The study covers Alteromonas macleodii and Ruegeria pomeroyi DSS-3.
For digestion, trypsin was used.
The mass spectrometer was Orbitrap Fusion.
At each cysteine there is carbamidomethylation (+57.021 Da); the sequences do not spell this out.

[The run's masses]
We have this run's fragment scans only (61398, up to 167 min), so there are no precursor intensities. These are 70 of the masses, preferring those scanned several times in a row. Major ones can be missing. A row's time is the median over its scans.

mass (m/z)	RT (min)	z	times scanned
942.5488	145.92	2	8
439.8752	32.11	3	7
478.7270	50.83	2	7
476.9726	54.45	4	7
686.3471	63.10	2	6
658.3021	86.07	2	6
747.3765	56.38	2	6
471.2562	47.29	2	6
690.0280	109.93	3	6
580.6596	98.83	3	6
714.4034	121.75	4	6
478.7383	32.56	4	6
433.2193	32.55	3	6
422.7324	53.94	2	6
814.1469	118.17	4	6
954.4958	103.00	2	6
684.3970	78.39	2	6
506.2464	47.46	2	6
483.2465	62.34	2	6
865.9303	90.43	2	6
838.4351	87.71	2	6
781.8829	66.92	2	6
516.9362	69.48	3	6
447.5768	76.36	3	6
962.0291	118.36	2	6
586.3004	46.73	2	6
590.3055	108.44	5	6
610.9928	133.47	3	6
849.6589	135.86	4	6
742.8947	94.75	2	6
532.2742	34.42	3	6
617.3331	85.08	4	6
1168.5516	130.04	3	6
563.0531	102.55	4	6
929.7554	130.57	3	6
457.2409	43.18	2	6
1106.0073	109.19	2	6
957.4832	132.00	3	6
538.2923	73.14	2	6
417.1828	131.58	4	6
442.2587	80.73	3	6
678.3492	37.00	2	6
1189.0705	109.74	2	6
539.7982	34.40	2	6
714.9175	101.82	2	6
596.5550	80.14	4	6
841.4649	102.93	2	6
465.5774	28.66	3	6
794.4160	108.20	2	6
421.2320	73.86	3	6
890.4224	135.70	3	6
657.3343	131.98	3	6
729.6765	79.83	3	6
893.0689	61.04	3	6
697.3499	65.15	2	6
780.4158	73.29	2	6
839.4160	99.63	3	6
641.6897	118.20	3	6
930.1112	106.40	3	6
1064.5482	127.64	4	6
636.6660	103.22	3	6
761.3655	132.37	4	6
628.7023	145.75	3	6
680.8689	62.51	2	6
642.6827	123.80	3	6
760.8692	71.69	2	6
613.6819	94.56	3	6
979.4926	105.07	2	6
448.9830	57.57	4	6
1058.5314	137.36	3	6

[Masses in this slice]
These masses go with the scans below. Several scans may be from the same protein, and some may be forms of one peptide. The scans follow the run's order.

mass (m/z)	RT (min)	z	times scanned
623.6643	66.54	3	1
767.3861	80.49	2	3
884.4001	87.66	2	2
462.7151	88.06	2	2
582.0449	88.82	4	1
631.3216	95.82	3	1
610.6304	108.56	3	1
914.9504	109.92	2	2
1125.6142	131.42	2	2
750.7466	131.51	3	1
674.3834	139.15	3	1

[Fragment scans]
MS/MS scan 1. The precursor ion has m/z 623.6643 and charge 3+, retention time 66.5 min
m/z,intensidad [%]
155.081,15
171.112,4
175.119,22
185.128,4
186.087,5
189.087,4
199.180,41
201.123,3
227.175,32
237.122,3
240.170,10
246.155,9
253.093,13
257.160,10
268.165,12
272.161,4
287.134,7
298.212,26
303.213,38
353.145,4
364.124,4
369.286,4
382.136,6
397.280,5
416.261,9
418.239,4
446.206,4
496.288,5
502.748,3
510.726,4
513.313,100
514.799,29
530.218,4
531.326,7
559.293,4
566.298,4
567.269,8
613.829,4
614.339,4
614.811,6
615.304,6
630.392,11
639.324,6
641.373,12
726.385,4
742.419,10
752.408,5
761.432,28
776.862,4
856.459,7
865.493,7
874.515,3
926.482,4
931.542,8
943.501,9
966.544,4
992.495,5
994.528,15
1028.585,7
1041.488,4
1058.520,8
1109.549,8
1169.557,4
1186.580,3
Annotation:
internal PG	155.081
internal AV	171.112
y1	175.119
internal IA	185.128
internal GQ	186.087
a2	199.180
internal VT	201.123
b2	227.175
y2	246.155
y5^2	257.160
internal PGL	268.165
internal AVT	272.161
internal TGQ	287.134
b3	298.212
a4	369.286
b4	397.280
y4	416.261
y5-NH3	496.288
y5	513.313
y6	641.373
y7	742.419
y8	856.459
y9	943.501
y10-NH3	1041.488
y10	1058.520
b11-H2O	1109.549
y11-NH3	1169.557
y11	1186.580
Best match: IIAVTGQQDSNTQPGLAR 99%
From: Peptidase S9 prolyl oligopeptidase catalytic domain-containing protein (SPO0344a, V5UZC2)
Probably co-isolated: ESPGIMVIDKR, charge 2, m/z 622.84; its peaks: y2 303.213, y3 418.239, y4 531.326, y5 630.392, y6 761.432, y7 874.515, y8 931.542, y9 1028.585

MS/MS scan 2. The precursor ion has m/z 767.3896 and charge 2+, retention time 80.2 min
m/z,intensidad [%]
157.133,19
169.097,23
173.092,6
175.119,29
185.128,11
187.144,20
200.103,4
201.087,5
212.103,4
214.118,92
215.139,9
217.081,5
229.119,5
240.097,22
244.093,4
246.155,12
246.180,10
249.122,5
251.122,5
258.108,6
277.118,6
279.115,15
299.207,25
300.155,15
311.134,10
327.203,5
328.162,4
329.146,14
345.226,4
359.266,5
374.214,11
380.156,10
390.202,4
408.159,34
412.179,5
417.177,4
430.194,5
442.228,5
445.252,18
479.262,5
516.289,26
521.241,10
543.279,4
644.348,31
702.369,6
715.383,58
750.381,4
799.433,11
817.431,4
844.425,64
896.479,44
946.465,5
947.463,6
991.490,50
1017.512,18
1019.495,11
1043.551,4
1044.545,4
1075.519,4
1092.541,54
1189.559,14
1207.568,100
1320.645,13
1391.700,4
Annotation:
internal AI-CO	157.133
internal EA-CO	173.092
y1	175.119
internal AI	185.128
internal AQ	200.103
internal EA	201.087
b3	214.118
internal DT	217.081
internal ID	229.119
y2	246.155
internal TF	249.122
internal FE	277.118
a4	299.207
internal AID	300.155
internal EAQ-H2O	311.134
b4	327.203
internal EAQ	329.146
y3	374.214
b5	442.228
y4	445.252
y5	516.289
b6	543.279
y6	644.348
y7	715.383
y8	844.425
y9	991.490
y10-NH3	1075.519
y10	1092.541
y11-H2O	1189.559
y11	1207.568
y12	1320.645
y13	1391.700
Best match: AAAIDTFEAQAAQAR 99%
From: 3-isopropylmalate dehydratase small subunit (leuD, Q5LX07)

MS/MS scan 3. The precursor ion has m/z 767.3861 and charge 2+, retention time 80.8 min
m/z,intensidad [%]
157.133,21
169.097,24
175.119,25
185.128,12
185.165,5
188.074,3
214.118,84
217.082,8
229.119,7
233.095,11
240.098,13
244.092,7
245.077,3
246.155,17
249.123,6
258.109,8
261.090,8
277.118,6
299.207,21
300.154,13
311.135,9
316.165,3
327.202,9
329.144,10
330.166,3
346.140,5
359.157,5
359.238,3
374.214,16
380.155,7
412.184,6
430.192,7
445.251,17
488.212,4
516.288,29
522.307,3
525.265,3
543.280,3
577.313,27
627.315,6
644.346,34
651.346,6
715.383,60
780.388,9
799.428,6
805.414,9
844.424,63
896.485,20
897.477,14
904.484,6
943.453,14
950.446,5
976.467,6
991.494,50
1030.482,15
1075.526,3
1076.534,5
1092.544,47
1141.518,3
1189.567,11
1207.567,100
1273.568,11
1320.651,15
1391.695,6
The same precursor as scan 2. The peaks in common include scan 2's y6, y7, y8, y9, y10, y11, y12 and y13.
Annotation:
internal AI-CO	157.133
y1	175.119
internal AI	185.128
b3	214.118
internal DT	217.082
internal ID	229.119
y2	246.155
internal TF	249.123
internal FE	277.118
a4	299.207
internal AID	300.154
internal EAQ-H2O	311.135
b4	327.202
internal EAQ	329.144
internal IDT	330.166
y3	374.214
y4	445.251
y5	516.288
b6-H2O	525.265
b6	543.280
y6-NH3	627.315
y6	644.346
y7	715.383
y8	844.424
y9	991.494
y10	1092.544
y11-H2O	1189.567
y11	1207.567
y12	1320.651
y13	1391.695
Best match: AAAIDTFEAQAAQAR 99%
From: 3-isopropylmalate dehydratase small subunit (leuD, Q5LX07)

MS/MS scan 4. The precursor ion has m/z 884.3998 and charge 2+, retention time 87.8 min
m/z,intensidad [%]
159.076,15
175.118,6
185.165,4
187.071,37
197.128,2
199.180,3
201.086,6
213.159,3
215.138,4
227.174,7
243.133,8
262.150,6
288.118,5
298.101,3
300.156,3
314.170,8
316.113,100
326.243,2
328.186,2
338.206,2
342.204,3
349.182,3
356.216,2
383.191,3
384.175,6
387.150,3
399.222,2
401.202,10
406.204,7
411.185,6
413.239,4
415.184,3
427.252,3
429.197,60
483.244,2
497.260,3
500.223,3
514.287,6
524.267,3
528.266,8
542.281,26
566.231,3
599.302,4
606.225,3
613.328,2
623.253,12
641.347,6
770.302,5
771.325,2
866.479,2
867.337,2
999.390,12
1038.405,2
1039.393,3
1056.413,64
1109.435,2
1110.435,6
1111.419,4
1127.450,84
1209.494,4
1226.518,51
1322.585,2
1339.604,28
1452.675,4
Annotation:
a2	159.076
y1	175.118
internal LV-CO	185.165
b2	187.071
internal IL-CO	199.180
internal AE	201.086
internal LV	213.159
internal EI-CO	215.138
internal IL	227.174
internal EI	243.133
y2	262.150
a3	288.118
b3-H2O	298.101
internal AEI	314.170
b3	316.113
internal ILV	326.243
internal EIL-H2O	338.206
y3	349.182
internal EIL	356.216
a4	401.202
y4	406.204
b4-H2O	411.185
internal AEIL	427.252
b4	429.197
a5	514.287
b5-H2O	524.267
b5	542.281
y5	566.231
y6-NH3	606.225
y6	623.253
b6	641.347
y8-NH3	867.337
y9	999.390
y10-H2O	1038.405
y10-NH3	1039.393
y10	1056.413
y11-H2O	1109.435
y11	1127.450
y12-NH3	1209.494
y12	1226.518
y13-NH3	1322.585
y13	1339.604
y14	1452.675
Best match: DAEILVAGDNFGCGSSR 99%
From: 3-isopropylmalate dehydratase small subunit (leuD, Q5LX07)

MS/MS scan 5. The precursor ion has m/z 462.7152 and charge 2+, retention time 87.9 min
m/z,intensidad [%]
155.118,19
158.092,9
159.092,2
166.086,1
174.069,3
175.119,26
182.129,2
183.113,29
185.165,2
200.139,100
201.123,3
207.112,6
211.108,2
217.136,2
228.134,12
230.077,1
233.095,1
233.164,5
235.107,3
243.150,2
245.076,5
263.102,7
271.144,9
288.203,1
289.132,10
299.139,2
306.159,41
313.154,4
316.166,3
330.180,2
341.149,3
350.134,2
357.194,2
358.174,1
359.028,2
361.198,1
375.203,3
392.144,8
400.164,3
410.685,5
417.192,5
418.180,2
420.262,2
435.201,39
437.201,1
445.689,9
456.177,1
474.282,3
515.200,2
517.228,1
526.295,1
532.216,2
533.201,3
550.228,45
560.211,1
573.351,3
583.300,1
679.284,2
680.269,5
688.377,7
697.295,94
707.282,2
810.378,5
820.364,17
Annotation:
y1-NH3	158.092
y1	175.119
a2	200.139
b2-NH3	211.108
b2	228.134
internal FD-CO	235.107
internal DE	245.076
internal FD	263.102
y2-NH3	289.132
y2	306.159
b3-H2O	357.194
b3-NH3	358.174
b3	375.203
internal FDE	392.144
y3-H2O	417.192
y3	435.201
y4-H2O	532.216
y4-NH3	533.201
y4	550.228
y5-H2O	679.284
y5-NH3	680.269
y5	697.295
y6	810.378
Best match: NLFDEMR 99%
From: 3-isopropylmalate dehydratase small subunit (leuD, Q5LX07)

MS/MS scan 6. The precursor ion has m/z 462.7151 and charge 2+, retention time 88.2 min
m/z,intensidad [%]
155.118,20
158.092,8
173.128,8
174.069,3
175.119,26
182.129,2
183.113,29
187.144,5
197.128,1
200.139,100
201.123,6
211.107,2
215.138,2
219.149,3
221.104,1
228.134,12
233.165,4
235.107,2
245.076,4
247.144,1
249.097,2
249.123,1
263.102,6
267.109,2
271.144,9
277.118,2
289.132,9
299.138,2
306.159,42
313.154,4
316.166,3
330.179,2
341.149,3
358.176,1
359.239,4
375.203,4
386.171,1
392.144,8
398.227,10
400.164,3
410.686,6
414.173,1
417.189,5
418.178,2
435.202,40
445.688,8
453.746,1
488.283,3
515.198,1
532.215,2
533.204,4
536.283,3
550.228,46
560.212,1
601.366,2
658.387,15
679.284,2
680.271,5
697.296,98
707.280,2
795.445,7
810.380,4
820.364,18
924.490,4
Same precursor as scan 5 and at about the same time. Shared peaks include that scan's b2, b3, y1, y2, y3, y4, y5 and y6.
Annotation:
y1-NH3	158.092
y1	175.119
a2	200.139
b2-NH3	211.107
b2	228.134
internal FD-CO	235.107
internal DE	245.076
internal FD	263.102
y2-NH3	289.132
y2	306.159
b3-NH3	358.176
b3	375.203
internal FDE	392.144
y3-H2O	417.189
y3-NH3	418.178
y3	435.202
y4-H2O	532.215
y4-NH3	533.204
y4	550.228
y5-H2O	679.284
y5-NH3	680.271
y5	697.296
y6	810.380
Best match: NLFDEMR 99%
From: 3-isopropylmalate dehydratase small subunit (leuD, Q5LX07)
Probably co-isolated: ITVFEHGIEAIR, charge 3, m/z 462.26; its peaks: b2 215.138, y3 359.239, y4 488.283, y5 601.366, y6 658.387, y7 795.445, y8 924.490

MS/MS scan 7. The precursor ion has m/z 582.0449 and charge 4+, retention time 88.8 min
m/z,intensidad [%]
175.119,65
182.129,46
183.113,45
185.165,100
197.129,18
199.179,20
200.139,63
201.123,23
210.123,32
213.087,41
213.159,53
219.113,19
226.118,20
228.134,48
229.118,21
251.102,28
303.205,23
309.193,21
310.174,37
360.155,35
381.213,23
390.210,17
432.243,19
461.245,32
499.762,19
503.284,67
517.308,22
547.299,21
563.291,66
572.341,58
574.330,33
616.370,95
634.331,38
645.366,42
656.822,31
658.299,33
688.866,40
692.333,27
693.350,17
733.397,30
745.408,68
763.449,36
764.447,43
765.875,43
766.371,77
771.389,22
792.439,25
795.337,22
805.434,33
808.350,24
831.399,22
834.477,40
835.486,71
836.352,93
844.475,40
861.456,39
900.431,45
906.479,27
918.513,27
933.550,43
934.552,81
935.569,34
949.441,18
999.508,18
Annotation:
y1	175.119
y4	563.291
y11^2	688.866
y12^2	745.408
y6	805.434
b7	836.352
y7	918.513
b8	949.441
Best match: YNRDGTEIPDFVLNKPQYR 90%
From: 3-isopropylmalate dehydratase small subunit (leuD, Q5LX07)
Probably co-isolated: VKEDGEIEVEIAEGVK, charge 3, m/z 581.97; its peaks: y4 432.243, y5 503.284, b6 658.299, b7 771.389, y8 844.475, b8 900.431

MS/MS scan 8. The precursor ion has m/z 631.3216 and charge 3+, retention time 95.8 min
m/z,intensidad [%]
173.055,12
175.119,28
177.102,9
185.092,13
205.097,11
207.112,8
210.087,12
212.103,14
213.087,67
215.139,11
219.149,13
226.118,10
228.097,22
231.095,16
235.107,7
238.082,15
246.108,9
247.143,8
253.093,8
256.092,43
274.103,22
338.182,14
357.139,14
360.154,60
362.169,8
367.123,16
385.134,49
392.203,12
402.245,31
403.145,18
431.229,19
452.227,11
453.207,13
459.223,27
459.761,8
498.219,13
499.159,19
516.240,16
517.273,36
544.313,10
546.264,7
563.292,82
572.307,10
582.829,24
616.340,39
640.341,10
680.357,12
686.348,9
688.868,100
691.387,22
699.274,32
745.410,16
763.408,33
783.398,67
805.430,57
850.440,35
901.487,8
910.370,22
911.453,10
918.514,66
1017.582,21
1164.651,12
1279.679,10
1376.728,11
Relative to scan 7, the neutral mass is about 433.21 Da lighter. The peaks in common include that scan's y1, y4, y6, y7, y11^2 and y12^2. Moved by the same mass: that scan's b7 to 403.145 (b4 here).
Annotation:
b2	173.055
y1	175.119
internal PD-CO	185.092
internal PD	213.087
internal FV-CO	219.149
internal PQ	226.118
internal TE	231.095
a3	246.108
internal FV	247.143
b3-H2O	256.092
b3	274.103
y2	338.182
internal PDF	360.154
internal DFV	362.169
b4-H2O	385.134
b4	403.145
internal PDFV	459.223
y7^2	459.761
b5-H2O	498.219
y4-NH3	546.264
y4	563.292
internal PDFVL	572.307
y9^2	582.829
y10^2	640.341
y11-NH3^2	680.357
internal PDFVLN	686.348
y11^2	688.868
y5	691.387
y12^2	745.410
y6	805.430
y7-NH3	901.487
y7	918.514
y8	1017.582
y9	1164.651
y10	1279.679
y11	1376.728
Best match: DGTEIPDFVLNKPQYR 99%
From: 3-isopropylmalate dehydratase small subunit (leuD, Q5LX07)
Probably co-isolated: SIHDMDPNMSFVDLNR, charge 3, m/z 630.95; its peaks: y3 402.245, b4 453.207, y4 517.273, y5 616.340, b6 699.274, y6 763.408, y7 850.440, b8 910.370

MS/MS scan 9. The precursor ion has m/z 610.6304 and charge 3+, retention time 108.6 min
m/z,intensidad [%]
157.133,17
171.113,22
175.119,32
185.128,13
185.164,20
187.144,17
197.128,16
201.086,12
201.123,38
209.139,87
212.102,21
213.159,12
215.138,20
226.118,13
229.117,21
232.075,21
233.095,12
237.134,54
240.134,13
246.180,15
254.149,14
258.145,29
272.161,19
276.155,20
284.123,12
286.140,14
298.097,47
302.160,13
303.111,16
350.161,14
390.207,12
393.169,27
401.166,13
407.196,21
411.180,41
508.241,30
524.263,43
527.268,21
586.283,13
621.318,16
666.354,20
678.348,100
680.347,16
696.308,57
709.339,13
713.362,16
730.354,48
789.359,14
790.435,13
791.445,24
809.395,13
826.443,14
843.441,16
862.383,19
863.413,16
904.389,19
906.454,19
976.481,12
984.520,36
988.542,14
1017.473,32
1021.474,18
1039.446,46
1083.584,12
Annotation:
internal GLT-H2O	254.149
y2-H2O	258.145
internal GLT	272.161
y2	276.155
internal LN(+0.98)G	286.140
b2	298.097
y5-H2O^2	302.160
b3-H2O	393.169
internal N(+0.98)GLD	401.166
y3	407.196
b3	411.180
y4	508.241
b4	524.263
y5	621.318
y6	678.348
b6	696.308
b7	809.395
y8	906.454
y9	1021.474
b9	1039.446
Best match: HCLLN(+0.98)GLDDIGLTMEK 95%
From: 3-isopropylmalate dehydratase small subunit (leuD, Q5LX07)

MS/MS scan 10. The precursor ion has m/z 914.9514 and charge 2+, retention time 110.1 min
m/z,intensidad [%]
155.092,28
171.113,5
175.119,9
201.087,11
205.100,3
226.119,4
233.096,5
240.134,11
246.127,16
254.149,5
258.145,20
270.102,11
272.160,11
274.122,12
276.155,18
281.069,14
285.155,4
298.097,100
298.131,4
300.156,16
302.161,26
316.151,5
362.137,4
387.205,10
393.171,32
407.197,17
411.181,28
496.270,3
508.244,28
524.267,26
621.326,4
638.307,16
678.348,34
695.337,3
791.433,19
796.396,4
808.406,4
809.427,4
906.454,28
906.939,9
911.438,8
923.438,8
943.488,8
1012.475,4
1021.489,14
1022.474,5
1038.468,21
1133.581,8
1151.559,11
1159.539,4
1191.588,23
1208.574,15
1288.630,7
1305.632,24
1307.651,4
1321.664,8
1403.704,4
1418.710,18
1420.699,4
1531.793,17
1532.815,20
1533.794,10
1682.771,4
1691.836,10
Against scan 9, the neutral mass is about 0.98 Da lighter. Shared peaks include scan 9's b4, y2, y3, y4, y5, y6, y8 and y9. Shifted by that mass: that scan's b6 to 695.337, b7 to 808.406, b9 to 1038.468.
Annotation:
internal GL	171.113
internal TM-CO	205.100
internal TM	233.096
internal CL-CO	246.127
internal GLT-H2O	254.149
y2-H2O	258.145
a2	270.102
internal GLT	272.160
internal CL	274.122
y2	276.155
internal LNG	285.155
b2	298.097
internal TME	362.137
internal CLL	387.205
b3-H2O	393.171
y3	407.197
b3	411.181
a4	496.270
y4	508.244
b4	524.267
y5	621.326
b5	638.307
y6	678.348
b6	695.337
y7	791.433
b7	808.406
y8	906.454
b8	923.438
y9	1021.489
b9	1038.468
b10	1151.559
y11	1191.588
b11	1208.574
y12	1305.632
b12	1321.664
y13	1418.710
y14	1531.793
b15	1682.771
y15	1691.836
Best match: HCLLNGLDDIGLTMEK 99%
From: 3-isopropylmalate dehydratase small subunit (leuD, Q5LX07)

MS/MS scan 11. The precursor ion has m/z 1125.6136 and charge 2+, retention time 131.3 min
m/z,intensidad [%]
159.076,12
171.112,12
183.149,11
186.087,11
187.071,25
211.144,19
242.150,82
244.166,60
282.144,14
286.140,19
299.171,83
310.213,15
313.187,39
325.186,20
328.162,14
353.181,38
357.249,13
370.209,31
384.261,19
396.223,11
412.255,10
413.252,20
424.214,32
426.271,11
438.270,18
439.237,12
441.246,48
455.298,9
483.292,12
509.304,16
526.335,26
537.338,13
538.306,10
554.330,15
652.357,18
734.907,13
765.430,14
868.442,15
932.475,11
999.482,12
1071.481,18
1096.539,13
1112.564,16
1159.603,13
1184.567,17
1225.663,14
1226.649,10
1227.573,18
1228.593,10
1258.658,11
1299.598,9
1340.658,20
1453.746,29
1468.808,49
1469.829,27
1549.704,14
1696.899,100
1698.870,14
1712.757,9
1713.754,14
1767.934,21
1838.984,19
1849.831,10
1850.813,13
Annotation:
b2	242.150
y2	244.166
b3-NH3	282.144
b3	299.171
internal PLV	310.213
internal GIAA	313.187
y3	357.249
internal QGIA	370.209
a4	384.261
b4	412.255
internal PMPL	439.237
a5	455.298
b5	483.292
a6	526.335
internal PLVNI	537.338
internal PMPLV	538.306
b6	554.330
y13^2	734.907
y8	932.475
y10	1159.603
y13	1468.808
y15	1696.899
y16	1767.934
y17	1838.984
Best match: IQGIAAPMPLVNIDTDMIIPK 99%
From: 3-isopropylmalate dehydratase small subunit (leuD, Q5LX07)
Probably co-isolated: DAVAGSNMNEGGSYGIHYSYDLGGGASFEAGYR, charge 3, m/z 1124.82; its peaks: b2 187.071, b3 286.140, y11 1071.481, y12 1184.567, y13 1299.598, y16 1712.757

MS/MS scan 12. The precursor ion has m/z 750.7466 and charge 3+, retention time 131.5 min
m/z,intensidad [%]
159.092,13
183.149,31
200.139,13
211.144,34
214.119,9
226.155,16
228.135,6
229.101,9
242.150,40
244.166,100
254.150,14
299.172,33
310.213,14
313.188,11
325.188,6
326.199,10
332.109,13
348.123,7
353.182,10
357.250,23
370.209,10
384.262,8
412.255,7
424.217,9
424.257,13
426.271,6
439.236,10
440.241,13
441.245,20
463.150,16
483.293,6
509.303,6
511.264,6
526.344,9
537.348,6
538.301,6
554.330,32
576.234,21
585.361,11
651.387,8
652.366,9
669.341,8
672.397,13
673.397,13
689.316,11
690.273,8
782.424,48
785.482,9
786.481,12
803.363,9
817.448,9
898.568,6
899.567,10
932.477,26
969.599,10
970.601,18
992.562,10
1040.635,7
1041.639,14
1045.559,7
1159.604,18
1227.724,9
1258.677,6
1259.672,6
The same neutral mass as scan 11, in a different charge state and at about the same time. The peaks in common include scan 11's b3, b4, b5, b6, y2, y3, y8 and y10.
Annotation:
internal PL-CO	183.149
internal NI-CO	200.139
internal PL	211.144
internal VN	214.119
y2-H2O	226.155
internal NI	228.135
internal PM	229.101
b2	242.150
y2	244.166
b3	299.172
internal PLV	310.213
internal GIAA	313.188
internal DTD	332.109
internal TDM	348.123
y3	357.250
internal QGIA	370.209
a4	384.262
b4	412.255
internal PLVN	424.257
internal PMPL	439.236
internal DTDM	463.150
b5	483.293
b6	554.330
b7	651.387
internal PLVNID	652.366
b8	782.424
y7	817.448
y8	932.477
b10	992.562
y9	1045.559
y10	1159.604
y11	1258.677
y11 iso1	1259.672
Best match: IQGIAAPMPLVNIDTDMIIPK 99%
From: 3-isopropylmalate dehydratase small subunit (leuD, Q5LX07)

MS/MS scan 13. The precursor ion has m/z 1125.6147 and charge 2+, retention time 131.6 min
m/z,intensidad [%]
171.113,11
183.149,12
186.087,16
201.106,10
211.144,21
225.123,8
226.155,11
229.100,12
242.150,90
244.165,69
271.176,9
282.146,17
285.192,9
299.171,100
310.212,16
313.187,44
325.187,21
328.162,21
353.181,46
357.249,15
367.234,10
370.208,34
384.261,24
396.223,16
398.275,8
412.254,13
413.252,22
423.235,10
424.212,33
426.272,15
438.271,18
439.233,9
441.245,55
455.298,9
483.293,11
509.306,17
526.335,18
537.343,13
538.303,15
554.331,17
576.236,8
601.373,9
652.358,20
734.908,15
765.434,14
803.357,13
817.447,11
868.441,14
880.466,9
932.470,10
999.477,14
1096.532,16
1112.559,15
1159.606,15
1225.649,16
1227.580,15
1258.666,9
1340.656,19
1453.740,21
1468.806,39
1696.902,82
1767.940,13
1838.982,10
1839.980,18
Same precursor as scan 11 and at about the same time. Recurring here: scan 11's y3, y8, y10, y13, y13^2, y15, y16 and y17.
Annotation:
internal GI	171.113
internal PL-CO	183.149
internal QG	186.087
internal PM-CO	201.106
internal PL	211.144
b2-NH3	225.123
y2-H2O	226.155
internal PM	229.100
b2	242.150
y2	244.165
a3	271.176
b3-NH3	282.146
b3	299.171
internal PLV	310.212
internal GIAA	313.187
y3	357.249
internal QGIA	370.208
a4	384.261
b4	412.254
a5	455.298
b5	483.293
a6	526.335
internal PLVNI	537.343
internal PMPLV	538.303
b6	554.331
y5	601.373
y13^2	734.908
y7	817.447
y8	932.470
y10	1159.606
y11	1258.666
y13	1468.806
y15	1696.902
y16	1767.940
y17	1838.982
y17 iso1	1839.980
Best match: IQGIAAPMPLVNIDTDMIIPK 99%
From: 3-isopropylmalate dehydratase small subunit (leuD, Q5LX07)

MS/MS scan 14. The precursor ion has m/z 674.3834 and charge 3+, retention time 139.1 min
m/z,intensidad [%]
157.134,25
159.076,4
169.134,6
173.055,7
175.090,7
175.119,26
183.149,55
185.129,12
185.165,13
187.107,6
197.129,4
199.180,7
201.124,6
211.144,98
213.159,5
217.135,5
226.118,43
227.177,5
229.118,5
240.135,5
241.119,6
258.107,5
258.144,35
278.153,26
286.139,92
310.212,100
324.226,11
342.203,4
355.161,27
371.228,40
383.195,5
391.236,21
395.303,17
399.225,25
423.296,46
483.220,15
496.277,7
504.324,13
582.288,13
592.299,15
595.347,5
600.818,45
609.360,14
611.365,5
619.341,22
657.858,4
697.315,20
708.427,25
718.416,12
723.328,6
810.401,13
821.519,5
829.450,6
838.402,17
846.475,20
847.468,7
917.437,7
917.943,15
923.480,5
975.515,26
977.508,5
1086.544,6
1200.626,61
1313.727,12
Annotation:
b2	173.055
internal LP-CO	183.149
internal IV-CO	185.165
internal IL-CO	199.180
internal DI-CO	201.124
internal LP	211.144
internal IV	213.159
internal PQ	226.118
internal IL	227.177
internal DI	229.118
internal QE	258.107
a3	258.144
y2	278.153
b3	286.139
internal PIV	310.212
internal ILP	324.226
internal DIL	342.203
internal PQE	355.161
a4	371.228
y3	391.236
b4	399.225
internal LPIV	423.296
internal PQEQ	483.220
b5	496.277
y4	504.324
internal PQEQV	582.288
y10-NH3^2	592.299
y10^2	600.818
b6	609.360
y5	619.341
internal PQEQVD	697.315
b7	708.427
y6	718.416
b8	821.519
y7-NH3	829.450
y7	846.475
y8	975.515
y9-NH3	1086.544
y10	1200.626
y11	1313.727
Best match: N(+0.98)GILPIVLPQEQVDILMK 65%; N(+0.98)GILPIVLPQEQVDLLMK 30%
From: 3-isopropylmalate dehydratase small subunit (leuD, Q5LX07)

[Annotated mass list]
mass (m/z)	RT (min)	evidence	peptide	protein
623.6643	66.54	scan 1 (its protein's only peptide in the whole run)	IIAVTGQQDSNTQPGLAR	Peptidase S9 prolyl oligopeptidase catalytic domain-containing protein (V5UZC2) (rests on one peptide)
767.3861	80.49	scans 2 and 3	AAAIDTFEAQAAQAR	leuD
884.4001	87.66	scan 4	DAEILVAGDNFGCGSSR	leuD
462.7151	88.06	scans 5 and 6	NLFDEMR	leuD
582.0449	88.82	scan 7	YNRDGTEIPDFVLNKPQYR	leuD
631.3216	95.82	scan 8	DGTEIPDFVLNKPQYR	leuD
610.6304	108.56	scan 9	HCLLN(+0.98)GLDDIGLTMEK	leuD
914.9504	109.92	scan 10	HCLLNGLDDIGLTMEK	leuD
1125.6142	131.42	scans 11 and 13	IQGIAAPMPLVNIDTDMIIPK	leuD
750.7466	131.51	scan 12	IQGIAAPMPLVNIDTDMIIPK	leuD
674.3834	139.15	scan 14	N(+0.98)GILPIVLPQEQVDILMK (I or L uncertain)	leuD

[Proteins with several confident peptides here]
- Scans 2, 3, 4, 5, 6, 7, 8, 9, 10, 11, 12, 13 and 14: 8 peptides of 3-isopropylmalate dehydratase small subunit (leuD, Q5LX07). These scans cover residues 7-27, 41-83, 114-131 and 168-198 of its 201 residues.